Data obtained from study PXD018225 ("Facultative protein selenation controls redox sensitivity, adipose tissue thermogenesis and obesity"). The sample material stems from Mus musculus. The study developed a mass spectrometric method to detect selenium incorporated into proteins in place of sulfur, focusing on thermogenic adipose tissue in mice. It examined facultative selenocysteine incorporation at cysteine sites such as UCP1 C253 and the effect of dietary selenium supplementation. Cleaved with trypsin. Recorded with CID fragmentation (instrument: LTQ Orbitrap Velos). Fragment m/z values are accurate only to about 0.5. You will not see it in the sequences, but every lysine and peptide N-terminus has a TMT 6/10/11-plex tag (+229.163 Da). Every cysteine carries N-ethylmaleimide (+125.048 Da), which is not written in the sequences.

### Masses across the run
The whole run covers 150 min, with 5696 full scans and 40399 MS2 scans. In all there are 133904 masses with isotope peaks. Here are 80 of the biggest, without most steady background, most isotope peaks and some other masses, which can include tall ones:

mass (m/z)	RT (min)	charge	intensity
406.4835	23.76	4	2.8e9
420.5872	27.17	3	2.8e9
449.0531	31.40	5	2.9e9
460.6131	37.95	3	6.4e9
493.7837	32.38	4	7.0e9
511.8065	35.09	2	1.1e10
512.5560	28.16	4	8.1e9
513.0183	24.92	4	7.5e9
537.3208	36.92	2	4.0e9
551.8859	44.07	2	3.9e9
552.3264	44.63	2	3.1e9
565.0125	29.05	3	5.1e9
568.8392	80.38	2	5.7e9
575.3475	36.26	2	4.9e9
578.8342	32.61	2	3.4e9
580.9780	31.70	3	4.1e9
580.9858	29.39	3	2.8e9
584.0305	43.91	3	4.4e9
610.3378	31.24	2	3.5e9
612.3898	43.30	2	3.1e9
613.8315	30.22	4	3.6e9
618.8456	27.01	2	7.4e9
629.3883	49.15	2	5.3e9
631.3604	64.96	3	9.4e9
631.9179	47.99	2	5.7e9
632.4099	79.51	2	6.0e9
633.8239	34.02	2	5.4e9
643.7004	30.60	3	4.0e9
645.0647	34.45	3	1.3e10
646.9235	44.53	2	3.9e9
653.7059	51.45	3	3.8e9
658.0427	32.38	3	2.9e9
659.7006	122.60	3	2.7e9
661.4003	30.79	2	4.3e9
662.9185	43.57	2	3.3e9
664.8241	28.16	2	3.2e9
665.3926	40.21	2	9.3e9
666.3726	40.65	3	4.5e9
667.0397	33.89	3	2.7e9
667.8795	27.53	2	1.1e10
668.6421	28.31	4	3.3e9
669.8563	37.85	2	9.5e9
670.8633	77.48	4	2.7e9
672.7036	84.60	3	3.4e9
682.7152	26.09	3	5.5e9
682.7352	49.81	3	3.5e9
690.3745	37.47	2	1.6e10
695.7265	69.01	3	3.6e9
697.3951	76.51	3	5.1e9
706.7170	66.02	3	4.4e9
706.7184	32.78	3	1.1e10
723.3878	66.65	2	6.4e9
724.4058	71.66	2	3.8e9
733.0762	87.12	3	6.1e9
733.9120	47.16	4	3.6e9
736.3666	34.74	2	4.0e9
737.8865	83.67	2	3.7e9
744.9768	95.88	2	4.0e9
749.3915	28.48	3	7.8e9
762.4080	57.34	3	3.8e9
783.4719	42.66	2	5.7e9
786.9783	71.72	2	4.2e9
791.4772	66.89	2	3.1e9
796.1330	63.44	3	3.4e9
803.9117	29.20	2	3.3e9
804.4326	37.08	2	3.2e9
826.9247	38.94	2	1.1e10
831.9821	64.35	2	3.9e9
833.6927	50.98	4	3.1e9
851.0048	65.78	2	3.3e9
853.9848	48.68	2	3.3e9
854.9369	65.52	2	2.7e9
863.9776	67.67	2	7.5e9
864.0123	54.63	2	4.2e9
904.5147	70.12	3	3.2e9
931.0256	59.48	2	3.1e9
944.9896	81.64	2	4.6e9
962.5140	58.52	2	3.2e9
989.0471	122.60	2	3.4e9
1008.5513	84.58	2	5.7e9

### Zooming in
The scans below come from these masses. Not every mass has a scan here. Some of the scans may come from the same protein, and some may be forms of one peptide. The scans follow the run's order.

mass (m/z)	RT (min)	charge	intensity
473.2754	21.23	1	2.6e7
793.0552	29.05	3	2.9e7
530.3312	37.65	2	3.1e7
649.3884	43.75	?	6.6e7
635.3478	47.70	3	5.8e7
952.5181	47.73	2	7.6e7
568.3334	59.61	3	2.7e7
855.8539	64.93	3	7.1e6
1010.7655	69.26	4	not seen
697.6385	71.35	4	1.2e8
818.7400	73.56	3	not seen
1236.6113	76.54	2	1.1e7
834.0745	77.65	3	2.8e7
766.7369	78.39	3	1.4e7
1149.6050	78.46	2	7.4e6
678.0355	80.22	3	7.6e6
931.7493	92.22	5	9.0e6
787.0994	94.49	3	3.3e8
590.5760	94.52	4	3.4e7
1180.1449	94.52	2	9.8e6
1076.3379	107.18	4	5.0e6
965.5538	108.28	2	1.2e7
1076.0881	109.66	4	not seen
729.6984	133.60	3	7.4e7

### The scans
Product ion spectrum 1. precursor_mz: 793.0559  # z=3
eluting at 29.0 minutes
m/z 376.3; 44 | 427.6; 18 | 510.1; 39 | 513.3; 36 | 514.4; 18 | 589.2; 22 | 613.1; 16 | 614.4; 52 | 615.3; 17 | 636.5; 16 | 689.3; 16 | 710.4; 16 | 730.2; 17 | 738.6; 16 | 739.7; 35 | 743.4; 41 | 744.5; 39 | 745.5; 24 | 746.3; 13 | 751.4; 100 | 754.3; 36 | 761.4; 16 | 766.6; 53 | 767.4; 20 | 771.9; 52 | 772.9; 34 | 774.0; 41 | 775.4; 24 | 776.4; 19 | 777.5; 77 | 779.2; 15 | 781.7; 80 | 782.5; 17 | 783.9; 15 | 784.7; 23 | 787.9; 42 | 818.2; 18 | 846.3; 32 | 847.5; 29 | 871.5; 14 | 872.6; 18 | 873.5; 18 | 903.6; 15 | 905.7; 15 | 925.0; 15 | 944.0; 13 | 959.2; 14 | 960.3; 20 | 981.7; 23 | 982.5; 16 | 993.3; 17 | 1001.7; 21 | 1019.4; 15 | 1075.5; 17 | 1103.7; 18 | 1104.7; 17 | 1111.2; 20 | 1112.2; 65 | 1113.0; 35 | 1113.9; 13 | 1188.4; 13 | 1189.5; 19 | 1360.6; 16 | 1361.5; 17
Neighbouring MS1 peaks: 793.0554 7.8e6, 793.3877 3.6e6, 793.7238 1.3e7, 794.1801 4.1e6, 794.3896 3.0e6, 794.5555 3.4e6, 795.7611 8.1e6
Labelled peaks:
- 376.3: y1
- 513.3: y2
- 614.4: y3
- 615.3: y3+i
- 743.4: y4
- 754.3: b12²⁺
- 766.6: y11²⁺
- 775.4: b5
- 846.3: b6
- 871.5: y5
- 873.5: b14-H2O²⁺
- 903.6: b7
- 960.3: b8
- 981.7: y16²⁺
- 1001.7: b16²⁺
- 1188.4: b9
Sequence: WSGQSAGGCGNFQETHK, 99%

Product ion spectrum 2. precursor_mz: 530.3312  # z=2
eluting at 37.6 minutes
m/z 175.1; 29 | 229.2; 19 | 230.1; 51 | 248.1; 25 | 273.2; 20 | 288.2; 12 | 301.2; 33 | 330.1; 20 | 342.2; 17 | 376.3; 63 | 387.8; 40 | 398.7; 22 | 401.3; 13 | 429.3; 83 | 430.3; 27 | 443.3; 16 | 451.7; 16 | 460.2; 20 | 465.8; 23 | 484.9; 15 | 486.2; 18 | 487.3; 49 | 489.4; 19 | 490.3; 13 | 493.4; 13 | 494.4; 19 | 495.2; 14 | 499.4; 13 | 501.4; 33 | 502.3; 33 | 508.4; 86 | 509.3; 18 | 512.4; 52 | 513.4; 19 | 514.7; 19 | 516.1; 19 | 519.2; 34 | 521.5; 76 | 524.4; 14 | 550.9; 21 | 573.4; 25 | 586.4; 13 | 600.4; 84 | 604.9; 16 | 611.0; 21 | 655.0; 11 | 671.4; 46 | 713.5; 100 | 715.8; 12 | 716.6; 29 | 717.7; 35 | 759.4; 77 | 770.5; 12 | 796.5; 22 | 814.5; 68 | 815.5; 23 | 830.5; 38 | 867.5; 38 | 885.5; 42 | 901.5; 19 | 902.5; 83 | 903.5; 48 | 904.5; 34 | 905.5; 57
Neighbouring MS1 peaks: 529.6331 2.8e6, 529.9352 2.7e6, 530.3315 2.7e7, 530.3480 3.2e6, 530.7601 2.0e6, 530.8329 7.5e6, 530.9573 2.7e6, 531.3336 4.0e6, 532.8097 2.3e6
Labelled peaks:
- 175.1: y1
- 229.2: y2-NH3
- 273.2: a1
- 301.2: b1
- 460.2: y4
- 487.3: b2
- 521.5: prec-H2O²⁺
- 573.4: y5
- 600.4: b3
- 713.5: b4
- 759.4: y6
- 796.5: b5-H2O
- 814.5: b5
- 815.5: b5+i
- 867.5: b6-H2O
- 885.5: b6
Sequence: AWLITAR, 99%

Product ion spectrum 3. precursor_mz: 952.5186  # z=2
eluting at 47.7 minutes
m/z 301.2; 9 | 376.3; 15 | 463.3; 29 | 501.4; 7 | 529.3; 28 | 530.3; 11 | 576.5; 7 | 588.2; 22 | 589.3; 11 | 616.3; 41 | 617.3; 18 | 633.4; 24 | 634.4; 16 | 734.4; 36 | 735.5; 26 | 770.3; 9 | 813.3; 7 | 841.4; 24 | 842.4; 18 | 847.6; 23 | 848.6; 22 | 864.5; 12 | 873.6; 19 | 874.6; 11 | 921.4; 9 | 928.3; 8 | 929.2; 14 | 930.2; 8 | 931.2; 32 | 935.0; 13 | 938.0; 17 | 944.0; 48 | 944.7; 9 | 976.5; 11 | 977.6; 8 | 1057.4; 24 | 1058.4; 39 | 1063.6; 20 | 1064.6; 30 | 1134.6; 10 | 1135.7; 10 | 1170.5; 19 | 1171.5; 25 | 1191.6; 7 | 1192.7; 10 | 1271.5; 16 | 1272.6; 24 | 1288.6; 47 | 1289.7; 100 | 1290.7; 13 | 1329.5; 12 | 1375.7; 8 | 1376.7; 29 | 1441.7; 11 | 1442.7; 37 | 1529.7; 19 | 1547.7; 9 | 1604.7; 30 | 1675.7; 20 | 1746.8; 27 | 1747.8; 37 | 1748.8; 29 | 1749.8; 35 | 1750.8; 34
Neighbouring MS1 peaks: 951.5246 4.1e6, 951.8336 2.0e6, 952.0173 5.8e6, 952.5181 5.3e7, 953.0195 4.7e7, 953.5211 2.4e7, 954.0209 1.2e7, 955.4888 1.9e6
Labelled peaks:
- 301.2: b1
- 376.3: y1
- 463.3: y2
- 501.4: a2
- 529.3: b2
- 530.3: b2+i
- 576.5: y3
- 588.2: a3
- 616.3: b3
- 617.3: b3+i
- 633.4: y4
- 734.4: y5
- 770.3: b5
- 813.3: a6
- 841.4: b6
- 847.6: y6
- 928.3: b7
- 944.0: prec-H2O²⁺
- 976.5: y7
- 977.6: y7+i
- 1057.4: b8
- 1063.6: y8
- 1134.6: y9
- 1170.5: b9
- 1191.6: y10
- 1271.5: b10
- 1288.6: y11
- 1375.7: y12
- 1441.7: b12
Sequence: ACSPGASEITGLSK, 99%

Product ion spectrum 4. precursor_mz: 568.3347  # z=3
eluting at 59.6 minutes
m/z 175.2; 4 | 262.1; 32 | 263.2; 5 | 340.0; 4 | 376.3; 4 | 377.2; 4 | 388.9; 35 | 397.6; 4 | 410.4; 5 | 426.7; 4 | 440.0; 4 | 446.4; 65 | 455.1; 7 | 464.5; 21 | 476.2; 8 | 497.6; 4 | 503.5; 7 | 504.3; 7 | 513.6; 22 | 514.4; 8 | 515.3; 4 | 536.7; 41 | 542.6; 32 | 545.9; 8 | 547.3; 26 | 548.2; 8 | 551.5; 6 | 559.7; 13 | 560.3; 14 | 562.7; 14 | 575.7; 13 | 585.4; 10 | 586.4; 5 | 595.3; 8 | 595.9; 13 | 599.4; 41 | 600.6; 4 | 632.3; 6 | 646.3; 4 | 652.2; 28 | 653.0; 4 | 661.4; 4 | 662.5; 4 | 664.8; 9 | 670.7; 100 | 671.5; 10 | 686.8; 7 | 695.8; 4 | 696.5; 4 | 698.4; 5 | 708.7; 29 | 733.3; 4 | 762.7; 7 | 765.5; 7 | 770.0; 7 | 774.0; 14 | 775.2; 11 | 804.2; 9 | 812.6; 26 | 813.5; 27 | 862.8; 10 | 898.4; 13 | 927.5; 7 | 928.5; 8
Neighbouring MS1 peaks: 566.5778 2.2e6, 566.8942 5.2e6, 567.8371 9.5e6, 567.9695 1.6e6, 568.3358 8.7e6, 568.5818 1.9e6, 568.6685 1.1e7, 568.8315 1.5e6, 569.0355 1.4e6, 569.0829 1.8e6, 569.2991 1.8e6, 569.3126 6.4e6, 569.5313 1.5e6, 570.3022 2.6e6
Labelled peaks:
- 175.2: y1
- 388.9: b4²⁺
- 446.4: b5²⁺
- 464.5: y8²⁺
- 503.5: b6²⁺
- 559.7: b7²⁺
- 562.7: prec-H2O³⁺
- 585.4: y5
- 595.3: b8²⁺ or y10²⁺
- 652.2: b9²⁺
- 661.4: b3
- 698.4: y6
- 708.7: b10²⁺
- 812.6: y7
- 927.5: y8
Sequence: QRFDDNLAILLR, 99%

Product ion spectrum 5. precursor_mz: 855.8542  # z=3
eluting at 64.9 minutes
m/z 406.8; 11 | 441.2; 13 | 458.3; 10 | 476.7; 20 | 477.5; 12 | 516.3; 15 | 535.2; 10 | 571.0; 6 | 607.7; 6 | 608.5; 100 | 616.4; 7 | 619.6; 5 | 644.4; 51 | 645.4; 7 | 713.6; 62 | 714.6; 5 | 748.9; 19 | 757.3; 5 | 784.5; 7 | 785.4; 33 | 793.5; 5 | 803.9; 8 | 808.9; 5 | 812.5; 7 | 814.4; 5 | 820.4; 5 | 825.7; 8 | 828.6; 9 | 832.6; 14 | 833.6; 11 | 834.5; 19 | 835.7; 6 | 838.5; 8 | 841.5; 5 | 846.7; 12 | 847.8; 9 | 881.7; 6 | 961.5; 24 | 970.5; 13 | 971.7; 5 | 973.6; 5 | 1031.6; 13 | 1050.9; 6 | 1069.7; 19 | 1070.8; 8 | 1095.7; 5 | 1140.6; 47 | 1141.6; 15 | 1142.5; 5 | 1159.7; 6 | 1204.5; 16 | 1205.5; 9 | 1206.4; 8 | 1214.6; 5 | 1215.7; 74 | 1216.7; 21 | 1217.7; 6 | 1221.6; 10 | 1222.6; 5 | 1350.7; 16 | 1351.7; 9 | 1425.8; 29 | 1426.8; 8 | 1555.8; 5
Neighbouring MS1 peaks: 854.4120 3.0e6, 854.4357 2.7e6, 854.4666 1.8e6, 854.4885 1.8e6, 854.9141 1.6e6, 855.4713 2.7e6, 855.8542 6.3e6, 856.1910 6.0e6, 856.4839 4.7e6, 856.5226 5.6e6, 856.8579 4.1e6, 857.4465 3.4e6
Labelled peaks:
- 406.8: b6²⁺
- 516.3: y5²⁺
- 535.2: b9²⁺
- 571.0: b10²⁺
- 608.5: y7²⁺
- 616.4: a4
- 619.6: b11²⁺
- 644.4: b4
- 645.4: b4+i
- 713.6: y9²⁺
- 748.9: y10²⁺
- 784.5: a6
- 812.5: b6
- 961.5: y15²⁺
- 970.5: b8
- 1031.6: y5
- 1069.7: b9
- 1070.8: b9+i
- 1095.7: b18²⁺
- 1140.6: b10 or y18²⁺
- 1215.7: y7
- 1216.7: y7+i
- 1350.7: b12
- 1351.7: b12+i
- 1425.8: y9
- 1426.8: y9+i
Sequence: GPFLPASAVAPIPSPSNKK, 99%

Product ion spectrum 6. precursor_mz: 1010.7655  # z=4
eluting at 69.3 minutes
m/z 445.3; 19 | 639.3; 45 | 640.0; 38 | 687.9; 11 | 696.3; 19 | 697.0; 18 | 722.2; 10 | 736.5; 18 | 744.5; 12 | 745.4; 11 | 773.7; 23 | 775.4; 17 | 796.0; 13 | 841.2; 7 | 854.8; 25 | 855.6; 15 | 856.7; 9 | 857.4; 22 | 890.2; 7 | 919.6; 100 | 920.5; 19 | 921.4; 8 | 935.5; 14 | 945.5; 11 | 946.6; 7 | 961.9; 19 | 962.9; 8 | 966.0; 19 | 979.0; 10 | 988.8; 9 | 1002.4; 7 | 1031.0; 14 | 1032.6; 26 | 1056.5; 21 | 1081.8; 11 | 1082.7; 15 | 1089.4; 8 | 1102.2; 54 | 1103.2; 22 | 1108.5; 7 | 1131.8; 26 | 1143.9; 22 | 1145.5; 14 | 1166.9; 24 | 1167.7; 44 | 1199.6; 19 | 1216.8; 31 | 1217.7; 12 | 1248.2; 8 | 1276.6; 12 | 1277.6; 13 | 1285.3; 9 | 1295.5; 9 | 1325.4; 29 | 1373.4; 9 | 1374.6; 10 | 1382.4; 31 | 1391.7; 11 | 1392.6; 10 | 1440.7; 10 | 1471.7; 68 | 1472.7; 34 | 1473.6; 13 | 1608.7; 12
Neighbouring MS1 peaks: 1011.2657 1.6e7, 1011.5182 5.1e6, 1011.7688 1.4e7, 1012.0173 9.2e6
Labelled peaks:
- 445.3: y4
- 639.3: b6²⁺
- 696.3: b7²⁺
- 736.5: y16²⁺
- 773.7: b9²⁺
- 775.4: y8
- 796.0: y17-H2O²⁺
- 854.8: y18²⁺ or b10²⁺
- 857.4: y9-NH3 or b18³⁺
- 890.2: y19²⁺
- 919.6: b11²⁺
- 945.5: y10
- 946.6: y10+i
- 966.0: b22³⁺
- 1056.5: b25³⁺
- 1089.4: b26³⁺
- 1102.2: y23²⁺
- 1108.5: b27³⁺
- 1131.8: b15²⁺
- 1145.5: y12
- 1166.9: y24²⁺
- 1199.6: b30³⁺
- 1216.8: b17²⁺
- 1248.2: y25²⁺
- 1277.6: b6
- 1285.3: b18²⁺
- 1325.4: y27²⁺ or b19-NH3²⁺
- 1374.6: y15
- 1382.4: y28²⁺
- 1391.7: b7
- 1392.6: b7+i
- 1471.7: y16
- 1472.7: y16+i
- 1608.7: y17
Sequence: KCFSIDNPGYEPEVVAVHPGGDTVAVGGTDGNVR, 99%

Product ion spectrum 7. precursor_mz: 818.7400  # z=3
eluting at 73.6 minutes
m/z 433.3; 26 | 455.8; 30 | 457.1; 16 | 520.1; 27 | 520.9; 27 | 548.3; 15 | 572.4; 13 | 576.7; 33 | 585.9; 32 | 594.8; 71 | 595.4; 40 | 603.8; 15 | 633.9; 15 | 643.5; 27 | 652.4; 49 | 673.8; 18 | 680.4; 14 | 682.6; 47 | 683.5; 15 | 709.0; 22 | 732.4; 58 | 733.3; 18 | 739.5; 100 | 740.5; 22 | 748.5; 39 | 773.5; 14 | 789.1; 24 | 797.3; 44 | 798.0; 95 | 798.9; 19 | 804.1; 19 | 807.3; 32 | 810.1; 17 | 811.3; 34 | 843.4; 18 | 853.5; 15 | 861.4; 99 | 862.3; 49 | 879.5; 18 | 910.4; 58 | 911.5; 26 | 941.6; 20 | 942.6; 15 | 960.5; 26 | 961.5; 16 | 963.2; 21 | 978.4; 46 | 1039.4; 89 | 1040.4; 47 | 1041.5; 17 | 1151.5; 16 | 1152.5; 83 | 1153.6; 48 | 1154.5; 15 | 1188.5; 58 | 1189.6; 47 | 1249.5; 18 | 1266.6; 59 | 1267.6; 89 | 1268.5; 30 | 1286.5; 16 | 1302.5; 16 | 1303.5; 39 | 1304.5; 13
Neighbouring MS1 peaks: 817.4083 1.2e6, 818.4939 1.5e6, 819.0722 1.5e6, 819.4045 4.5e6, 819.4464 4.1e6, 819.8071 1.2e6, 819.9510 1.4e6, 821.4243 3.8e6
Labelled peaks: no ion series assigned
Sequence: no confident match

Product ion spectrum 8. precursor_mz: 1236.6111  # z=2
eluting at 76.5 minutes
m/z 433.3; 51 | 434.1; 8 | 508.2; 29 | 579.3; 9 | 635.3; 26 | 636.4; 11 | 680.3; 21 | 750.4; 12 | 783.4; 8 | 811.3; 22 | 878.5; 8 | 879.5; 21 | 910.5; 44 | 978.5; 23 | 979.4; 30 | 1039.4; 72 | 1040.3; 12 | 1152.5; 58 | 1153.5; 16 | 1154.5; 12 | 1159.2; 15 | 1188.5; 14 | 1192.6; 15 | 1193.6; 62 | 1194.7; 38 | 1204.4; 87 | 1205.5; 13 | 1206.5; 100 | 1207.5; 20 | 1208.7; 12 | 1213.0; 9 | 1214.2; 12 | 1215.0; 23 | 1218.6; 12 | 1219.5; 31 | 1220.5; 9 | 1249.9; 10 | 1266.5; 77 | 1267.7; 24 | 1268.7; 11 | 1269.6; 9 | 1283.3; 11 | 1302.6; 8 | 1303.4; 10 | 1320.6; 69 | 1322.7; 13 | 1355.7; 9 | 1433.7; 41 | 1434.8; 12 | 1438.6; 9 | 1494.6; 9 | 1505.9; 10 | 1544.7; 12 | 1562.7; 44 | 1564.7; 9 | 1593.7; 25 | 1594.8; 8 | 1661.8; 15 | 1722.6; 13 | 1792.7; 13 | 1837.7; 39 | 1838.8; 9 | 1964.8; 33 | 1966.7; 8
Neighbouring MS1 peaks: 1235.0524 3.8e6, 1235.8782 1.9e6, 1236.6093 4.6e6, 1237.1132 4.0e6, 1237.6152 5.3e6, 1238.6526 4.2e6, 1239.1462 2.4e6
Labelled peaks:
- 433.3: y2
- 434.1: y2+i
- 508.2: b2
- 579.3: b3
- 635.3: y4
- 636.4: y4+i
- 680.3: b4
- 750.4: y5
- 783.4: a5
- 811.3: b5
- 879.5: y6
- 910.5: b6
- 978.5: y7
- 1039.4: b7
- 1040.3: b7+i
- 1152.5: b8
- 1153.5: b8+i
- 1188.5: y9-H2O
- 1206.5: y9
- 1207.5: y9+i
- 1266.5: b9
- 1267.7: b9+i
- 1302.6: y10-H2O
- 1320.6: y10
- 1433.7: y11
- 1434.8: y11+i
- 1494.6: b11
- 1544.7: y12-H2O
- 1562.7: y12
- 1593.7: b12
- 1594.8: b12+i
- 1661.8: y13
- 1722.6: b13
- 1792.7: y14
- 1837.7: b14
- 1838.8: b14+i
- 1964.8: y16
Sequence: YDATMVEINPMVEDSDGK, 99%

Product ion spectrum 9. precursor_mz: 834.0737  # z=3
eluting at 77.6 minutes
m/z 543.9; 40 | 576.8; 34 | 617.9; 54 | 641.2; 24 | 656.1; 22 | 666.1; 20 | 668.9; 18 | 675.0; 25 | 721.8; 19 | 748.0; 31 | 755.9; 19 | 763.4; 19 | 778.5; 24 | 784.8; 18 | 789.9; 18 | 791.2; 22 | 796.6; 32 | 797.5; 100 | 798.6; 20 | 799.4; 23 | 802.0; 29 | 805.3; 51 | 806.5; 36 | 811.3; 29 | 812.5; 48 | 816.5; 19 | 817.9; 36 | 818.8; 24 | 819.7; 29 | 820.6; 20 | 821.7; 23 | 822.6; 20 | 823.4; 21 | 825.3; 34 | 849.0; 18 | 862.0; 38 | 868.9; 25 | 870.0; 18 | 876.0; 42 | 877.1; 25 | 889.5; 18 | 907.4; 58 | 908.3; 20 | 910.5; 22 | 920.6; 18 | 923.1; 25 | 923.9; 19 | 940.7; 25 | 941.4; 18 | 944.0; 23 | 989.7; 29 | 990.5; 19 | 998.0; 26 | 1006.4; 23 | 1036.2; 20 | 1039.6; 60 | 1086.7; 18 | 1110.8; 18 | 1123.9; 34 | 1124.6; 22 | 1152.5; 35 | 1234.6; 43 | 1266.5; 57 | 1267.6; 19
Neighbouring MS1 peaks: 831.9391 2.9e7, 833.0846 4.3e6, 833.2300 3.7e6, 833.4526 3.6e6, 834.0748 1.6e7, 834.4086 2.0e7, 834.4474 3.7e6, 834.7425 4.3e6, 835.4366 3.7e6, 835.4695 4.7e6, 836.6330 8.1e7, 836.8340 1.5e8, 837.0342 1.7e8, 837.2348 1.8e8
Labelled peaks:
- 617.9: y9²⁺
- 675.0: y10²⁺
- 748.0: b11²⁺
- 797.5: b12²⁺
- 811.3: b5
- 862.0: b13²⁺
- 907.4: y6
- 908.3: y6+i
- 910.5: b6 or b14-H2O²⁺
- 1006.4: y7
- 1152.5: b8
- 1234.6: y9
- 1266.5: b9
- 1267.6: b9+i
Sequence: YDATMVEINPMVEDS[+27.9949]DGK, 35%

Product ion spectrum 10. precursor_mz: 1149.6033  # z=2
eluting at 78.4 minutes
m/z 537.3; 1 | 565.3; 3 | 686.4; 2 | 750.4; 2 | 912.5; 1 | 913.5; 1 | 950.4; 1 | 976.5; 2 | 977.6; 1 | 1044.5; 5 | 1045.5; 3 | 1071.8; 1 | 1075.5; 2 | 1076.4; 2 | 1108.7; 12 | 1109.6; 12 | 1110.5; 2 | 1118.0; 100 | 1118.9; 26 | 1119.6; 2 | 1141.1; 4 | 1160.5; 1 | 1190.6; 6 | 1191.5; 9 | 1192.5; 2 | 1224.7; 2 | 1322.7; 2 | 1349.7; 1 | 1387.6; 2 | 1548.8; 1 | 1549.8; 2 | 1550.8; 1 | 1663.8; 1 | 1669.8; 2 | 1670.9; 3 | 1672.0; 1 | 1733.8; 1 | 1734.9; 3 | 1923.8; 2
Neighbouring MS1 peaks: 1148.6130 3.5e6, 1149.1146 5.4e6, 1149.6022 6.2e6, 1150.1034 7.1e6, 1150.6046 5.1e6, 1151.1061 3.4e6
Labelled peaks:
- 565.3: b3
- 750.4: y4
- 976.5: b7
- 977.6: b7+i
- 1108.7: y8
- 1190.6: b9
- 1322.7: y10
- 1548.8: b13
- 1549.8: y12
- 1550.8: y12+i
Sequence: MGFPSNIVDSAAENM[+15.9949]IK, 90%

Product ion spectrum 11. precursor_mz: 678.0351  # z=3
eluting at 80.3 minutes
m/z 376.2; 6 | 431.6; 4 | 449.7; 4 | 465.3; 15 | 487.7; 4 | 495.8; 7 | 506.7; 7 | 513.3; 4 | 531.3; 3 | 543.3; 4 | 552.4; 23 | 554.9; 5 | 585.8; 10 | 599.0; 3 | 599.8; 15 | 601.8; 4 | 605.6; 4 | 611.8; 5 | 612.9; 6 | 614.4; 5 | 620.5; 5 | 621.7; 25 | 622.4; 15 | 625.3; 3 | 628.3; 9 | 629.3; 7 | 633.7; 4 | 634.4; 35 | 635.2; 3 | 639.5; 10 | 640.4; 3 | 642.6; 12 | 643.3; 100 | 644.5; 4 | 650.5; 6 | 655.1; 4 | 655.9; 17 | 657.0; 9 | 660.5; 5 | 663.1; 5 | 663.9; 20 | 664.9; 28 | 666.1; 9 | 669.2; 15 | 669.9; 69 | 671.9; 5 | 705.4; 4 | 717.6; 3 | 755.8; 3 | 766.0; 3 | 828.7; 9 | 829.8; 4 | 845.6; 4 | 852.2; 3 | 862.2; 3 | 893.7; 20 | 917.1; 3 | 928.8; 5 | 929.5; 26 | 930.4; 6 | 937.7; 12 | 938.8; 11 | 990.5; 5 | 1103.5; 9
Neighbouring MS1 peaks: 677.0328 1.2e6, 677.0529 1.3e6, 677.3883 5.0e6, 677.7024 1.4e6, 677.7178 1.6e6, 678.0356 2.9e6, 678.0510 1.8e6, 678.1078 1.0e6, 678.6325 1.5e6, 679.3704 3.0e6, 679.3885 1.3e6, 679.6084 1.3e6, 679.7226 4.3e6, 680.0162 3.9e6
Labelled peaks: no ion series assigned
Sequence: no reliable match

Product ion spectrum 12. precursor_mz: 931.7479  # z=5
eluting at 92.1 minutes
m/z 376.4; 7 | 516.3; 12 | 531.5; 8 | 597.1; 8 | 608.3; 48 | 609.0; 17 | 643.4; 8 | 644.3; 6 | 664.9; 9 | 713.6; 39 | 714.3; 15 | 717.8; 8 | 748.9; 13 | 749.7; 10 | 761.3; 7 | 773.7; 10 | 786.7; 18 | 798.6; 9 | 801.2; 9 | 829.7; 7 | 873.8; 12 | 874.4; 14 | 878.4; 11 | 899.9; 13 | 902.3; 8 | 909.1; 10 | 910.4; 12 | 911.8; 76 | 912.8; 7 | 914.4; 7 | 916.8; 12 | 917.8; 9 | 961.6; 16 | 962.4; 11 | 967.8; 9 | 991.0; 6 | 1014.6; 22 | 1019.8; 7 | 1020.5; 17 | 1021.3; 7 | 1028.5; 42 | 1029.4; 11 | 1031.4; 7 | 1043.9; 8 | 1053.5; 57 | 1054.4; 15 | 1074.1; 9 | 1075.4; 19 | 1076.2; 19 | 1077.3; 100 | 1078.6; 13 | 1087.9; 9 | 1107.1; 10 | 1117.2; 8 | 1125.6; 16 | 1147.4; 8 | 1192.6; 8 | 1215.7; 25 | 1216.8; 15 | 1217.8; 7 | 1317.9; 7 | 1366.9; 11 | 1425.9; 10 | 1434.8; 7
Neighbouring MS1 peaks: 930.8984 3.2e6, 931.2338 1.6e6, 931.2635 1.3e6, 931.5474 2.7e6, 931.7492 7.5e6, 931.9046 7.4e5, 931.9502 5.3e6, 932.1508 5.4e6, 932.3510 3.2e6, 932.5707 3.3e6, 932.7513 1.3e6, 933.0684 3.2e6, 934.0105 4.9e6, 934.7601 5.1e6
Labelled peaks:
- 376.4: y1
- 516.3: y5²⁺
- 597.1: b9²⁺
- 608.3: y7²⁺
- 664.9: y8²⁺
- 713.6: y9²⁺
- 717.8: b11²⁺
- 748.9: y10²⁺
- 798.6: y11²⁺
- 829.7: y3-H2O
- 899.9: b14²⁺
- 911.8: b20³⁺
- 967.8: b22³⁺
- 1020.5: b24³⁺
- 1028.5: y23³⁺
- 1053.5: b25³⁺
- 1074.1: y24³⁺
- 1077.3: b26³⁺
- 1117.2: y25³⁺
- 1215.7: y7
- 1216.8: y7+i
- 1366.9: b20²⁺
- 1425.9: y9
- 1434.8: b11
Sequence: LVHINTTALLEHPEYKGPFLPASAVAPIPSPSNKK as its M+1 isotope, 95%

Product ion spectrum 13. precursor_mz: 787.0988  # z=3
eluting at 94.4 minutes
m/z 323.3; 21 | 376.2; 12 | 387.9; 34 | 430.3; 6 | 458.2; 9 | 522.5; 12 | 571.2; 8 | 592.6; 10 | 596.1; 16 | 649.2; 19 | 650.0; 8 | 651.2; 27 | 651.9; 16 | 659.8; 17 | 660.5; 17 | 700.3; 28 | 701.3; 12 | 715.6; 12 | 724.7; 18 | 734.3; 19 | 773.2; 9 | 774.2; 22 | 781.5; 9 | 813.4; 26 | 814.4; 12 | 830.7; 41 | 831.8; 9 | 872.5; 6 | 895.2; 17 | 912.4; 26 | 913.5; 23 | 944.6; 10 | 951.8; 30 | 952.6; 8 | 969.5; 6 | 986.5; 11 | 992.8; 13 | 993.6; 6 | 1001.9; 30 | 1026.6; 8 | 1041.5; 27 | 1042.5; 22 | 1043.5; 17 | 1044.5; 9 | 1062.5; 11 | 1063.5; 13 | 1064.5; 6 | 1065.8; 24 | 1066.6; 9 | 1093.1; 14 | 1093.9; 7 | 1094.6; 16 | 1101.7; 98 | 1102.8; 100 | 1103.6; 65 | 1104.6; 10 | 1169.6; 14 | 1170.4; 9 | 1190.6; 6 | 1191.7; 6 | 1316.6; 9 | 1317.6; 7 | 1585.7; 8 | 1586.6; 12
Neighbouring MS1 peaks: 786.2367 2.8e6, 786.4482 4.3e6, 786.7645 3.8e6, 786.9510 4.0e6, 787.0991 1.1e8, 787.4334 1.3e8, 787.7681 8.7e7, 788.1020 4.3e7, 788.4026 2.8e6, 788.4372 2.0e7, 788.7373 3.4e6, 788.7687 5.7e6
Labelled peaks:
- 323.3: y3²⁺
- 376.2: y1
- 387.9: y4²⁺
- 430.3: a1
- 458.2: b1
- 522.5: y7²⁺
- 571.2: b2
- 596.1: y8²⁺
- 659.8: y9²⁺
- 700.3: b3
- 701.3: b3+i
- 724.7: y10²⁺
- 774.2: y11²⁺
- 813.4: b4
- 814.4: b4+i
- 830.7: y12²⁺
- 872.5: y5-NH3
- 895.2: y13²⁺
- 912.4: b5
- 951.8: y14²⁺
- 969.5: y6-NH3
- 986.5: y6
- 992.8: b14²⁺
- 1026.6: y7-NH3
- 1041.5: b6
- 1042.5: b6+i
- 1169.6: b7
- 1170.4: b7+i
- 1190.6: y8
- 1191.7: y8+i
- 1316.6: b8
- 1317.6: b8+i
- 1585.7: b11
Sequence: CLELVEQFGPDELRK, 99%

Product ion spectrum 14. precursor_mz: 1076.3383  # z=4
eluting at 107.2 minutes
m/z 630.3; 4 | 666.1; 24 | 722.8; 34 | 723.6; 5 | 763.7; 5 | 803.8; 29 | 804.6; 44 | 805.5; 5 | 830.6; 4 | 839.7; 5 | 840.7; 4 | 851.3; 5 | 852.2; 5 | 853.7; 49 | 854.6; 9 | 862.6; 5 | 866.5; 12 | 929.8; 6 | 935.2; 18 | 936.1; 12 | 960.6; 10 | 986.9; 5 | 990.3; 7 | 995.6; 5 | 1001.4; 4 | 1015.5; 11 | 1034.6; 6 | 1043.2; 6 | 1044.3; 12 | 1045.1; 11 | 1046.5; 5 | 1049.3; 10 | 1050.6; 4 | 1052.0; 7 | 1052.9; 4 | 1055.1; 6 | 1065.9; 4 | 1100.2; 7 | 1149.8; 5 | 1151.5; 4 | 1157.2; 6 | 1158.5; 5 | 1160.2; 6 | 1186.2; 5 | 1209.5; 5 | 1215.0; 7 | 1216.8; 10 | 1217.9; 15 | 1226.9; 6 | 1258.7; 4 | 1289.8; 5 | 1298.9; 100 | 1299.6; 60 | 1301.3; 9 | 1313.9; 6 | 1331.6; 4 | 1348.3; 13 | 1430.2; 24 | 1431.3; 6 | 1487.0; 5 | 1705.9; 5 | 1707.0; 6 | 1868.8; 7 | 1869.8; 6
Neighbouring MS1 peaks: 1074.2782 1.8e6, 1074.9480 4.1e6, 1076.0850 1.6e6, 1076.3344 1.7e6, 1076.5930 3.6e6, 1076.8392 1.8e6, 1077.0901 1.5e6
Labelled peaks:
- 666.1: b9²⁺ or y12²⁺
- 722.8: b10²⁺
- 803.8: b11²⁺
- 853.7: b12²⁺
- 862.6: y8
- 866.5: y25³⁺
- 935.2: y18²⁺
- 1043.2: y20²⁺
- 1157.2: y22²⁺
- 1298.9: y25²⁺
- 1301.3: b21²⁺
- 1348.3: y26²⁺
- 1705.9: b12
Sequence: KGSITSVQAIYVPADDLTDPAPATTFAHLDATTVLSR as its M+1 isotope, 80%

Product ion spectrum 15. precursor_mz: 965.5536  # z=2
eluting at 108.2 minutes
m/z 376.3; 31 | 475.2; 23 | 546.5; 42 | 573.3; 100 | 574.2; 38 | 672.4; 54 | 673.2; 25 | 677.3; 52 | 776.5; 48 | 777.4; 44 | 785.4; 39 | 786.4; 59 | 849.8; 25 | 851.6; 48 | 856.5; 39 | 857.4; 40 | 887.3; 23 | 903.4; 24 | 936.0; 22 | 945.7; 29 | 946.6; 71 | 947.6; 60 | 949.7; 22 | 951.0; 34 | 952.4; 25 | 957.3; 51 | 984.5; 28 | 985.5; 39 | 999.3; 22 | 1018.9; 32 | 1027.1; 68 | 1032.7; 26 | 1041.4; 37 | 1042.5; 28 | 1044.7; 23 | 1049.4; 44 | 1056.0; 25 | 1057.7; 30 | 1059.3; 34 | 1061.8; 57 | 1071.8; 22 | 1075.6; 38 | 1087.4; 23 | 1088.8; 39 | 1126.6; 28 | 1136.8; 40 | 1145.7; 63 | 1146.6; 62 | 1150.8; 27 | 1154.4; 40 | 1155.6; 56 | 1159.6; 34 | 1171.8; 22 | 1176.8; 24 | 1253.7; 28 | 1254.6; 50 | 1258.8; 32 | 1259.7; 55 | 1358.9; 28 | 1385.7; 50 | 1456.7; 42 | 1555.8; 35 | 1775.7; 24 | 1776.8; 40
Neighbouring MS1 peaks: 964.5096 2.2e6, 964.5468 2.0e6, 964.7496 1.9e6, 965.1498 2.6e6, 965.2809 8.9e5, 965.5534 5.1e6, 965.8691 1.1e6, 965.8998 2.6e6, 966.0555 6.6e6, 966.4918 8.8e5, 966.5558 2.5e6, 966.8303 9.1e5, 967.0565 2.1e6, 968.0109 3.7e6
Labelled peaks:
- 376.3: y1
- 475.2: y2
- 546.5: y3
- 573.3: b2
- 574.2: b2+i
- 672.4: b3
- 673.2: b3+i
- 776.5: y5
- 785.4: b4
- 856.5: b5
- 946.6: y7
- 984.5: b6
- 1041.4: b7
- 1042.5: b7+i
- 1126.6: a8
- 1145.7: y9
- 1253.7: b9
- 1258.8: y10
Sequence: CDVIAQGIVMAVK, 99%

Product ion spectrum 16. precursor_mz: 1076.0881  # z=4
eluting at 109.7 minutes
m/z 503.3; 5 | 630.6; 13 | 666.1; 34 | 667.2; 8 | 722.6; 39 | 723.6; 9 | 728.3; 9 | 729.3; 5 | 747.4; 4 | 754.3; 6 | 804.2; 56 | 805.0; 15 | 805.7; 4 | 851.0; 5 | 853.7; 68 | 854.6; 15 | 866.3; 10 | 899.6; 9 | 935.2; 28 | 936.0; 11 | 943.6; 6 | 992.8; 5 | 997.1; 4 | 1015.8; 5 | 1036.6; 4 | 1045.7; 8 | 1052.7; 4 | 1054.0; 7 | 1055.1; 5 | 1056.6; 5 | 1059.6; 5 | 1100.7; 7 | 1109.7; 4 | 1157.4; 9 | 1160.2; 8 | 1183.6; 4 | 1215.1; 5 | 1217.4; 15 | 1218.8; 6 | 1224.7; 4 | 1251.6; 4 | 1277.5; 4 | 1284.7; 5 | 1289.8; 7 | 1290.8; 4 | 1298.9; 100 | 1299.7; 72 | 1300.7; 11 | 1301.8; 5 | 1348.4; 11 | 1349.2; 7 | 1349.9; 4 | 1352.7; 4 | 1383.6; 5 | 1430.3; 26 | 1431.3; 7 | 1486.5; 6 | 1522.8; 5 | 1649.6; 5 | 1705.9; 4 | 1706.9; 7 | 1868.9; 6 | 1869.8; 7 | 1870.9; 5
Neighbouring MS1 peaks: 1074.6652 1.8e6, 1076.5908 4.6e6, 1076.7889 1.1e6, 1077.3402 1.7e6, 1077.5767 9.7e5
Labelled peaks:
- 630.6: b8²⁺
- 666.1: b9²⁺ or y12²⁺
- 722.6: b10²⁺
- 747.4: y7
- 804.2: b11²⁺
- 851.0: y16²⁺
- 853.7: b12²⁺
- 866.3: y25³⁺
- 899.6: y26³⁺
- 935.2: y18²⁺
- 992.8: y19²⁺
- 1052.7: b16²⁺
- 1157.4: y22²⁺
- 1183.6: y11
- 1217.4: b19²⁺
- 1298.9: y25²⁺
- 1348.4: y26²⁺
- 1349.9: b22²⁺
- 1705.9: b12
- 1868.9: y18
- 1869.8: y18+i
Sequence: KGSITSVQAIYVPADDLTDPAPATTFAHLDATTVLSR, 90%

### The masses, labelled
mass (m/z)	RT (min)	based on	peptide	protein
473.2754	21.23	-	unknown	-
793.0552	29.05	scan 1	WSGQSAGGCGNFQETHK	Capn7
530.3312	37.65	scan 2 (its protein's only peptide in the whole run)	AWLITAR	Ints10 (rests on one peptide)
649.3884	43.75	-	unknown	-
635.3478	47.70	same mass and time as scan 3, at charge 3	ACSPGASEITGLSK	Trex1
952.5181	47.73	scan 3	ACSPGASEITGLSK	Trex1
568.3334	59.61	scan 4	QRFDDNLAILLR	Trex1
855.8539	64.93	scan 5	GPFLPASAVAPIPSPSNKK	Tbrg4
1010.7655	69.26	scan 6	KCFSIDNPGYEPEVVAVHPGGDTVAVGGTDGNVR	Wdr1
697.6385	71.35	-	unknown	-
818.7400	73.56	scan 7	unknown	-
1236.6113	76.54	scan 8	YDATMVEINPMVEDSDGK	Sucla2
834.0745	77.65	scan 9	YDATMVEINPMVEDS[+27.9949]DGK (only a guess)	Sucla2, if the peptide is right
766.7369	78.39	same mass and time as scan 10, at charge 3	MGFPSNIVDSAAENM[+15.9949]IK	Sucla2
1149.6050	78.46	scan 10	MGFPSNIVDSAAENM[+15.9949]IK	Sucla2
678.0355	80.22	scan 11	unknown	-
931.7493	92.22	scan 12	LVHINTTALLEHPEYKGPFLPASAVAPIPSPSNKK as its M+1 isotope	Tbrg4
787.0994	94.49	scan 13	CLELVEQFGPDELRK	Tbrg4
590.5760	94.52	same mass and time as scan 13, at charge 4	CLELVEQFGPDELRK	Tbrg4
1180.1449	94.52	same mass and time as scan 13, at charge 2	CLELVEQFGPDELRK	Tbrg4
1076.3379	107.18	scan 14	KGSITSVQAIYVPADDLTDPAPATTFAHLDATTVLSR as its M+1 isotope (uncertain)	Atp5f1b, if the peptide is right
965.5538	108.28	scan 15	CDVIAQGIVMAVK	Sucla2
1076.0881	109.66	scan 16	KGSITSVQAIYVPADDLTDPAPATTFAHLDATTVLSR	Atp5f1b
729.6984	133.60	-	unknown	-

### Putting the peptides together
- Scans 3 and 4: 2 peptides of Three-prime repair exonuclease 1 (Trex1, Q91XB0). These scans cover residues 76-89 and 98-109 of its 314 residues.
- Scans 5, 12 and 13: 3 peptides of FAST kinase domain-containing protein 4 (Tbrg4, Q91YM4). These scans cover residues 244-258 and 453-487 of its 630 residues.
- Scans 8, 10 and 15: 3 peptides of Succinate--CoA ligase [ADP-forming] subunit beta, mitochondrial (Sucla2, Q9Z2I9). These scans cover residues 226-242, 250-267 and 384-396 of its 463 residues. Scan 9 may belong here too.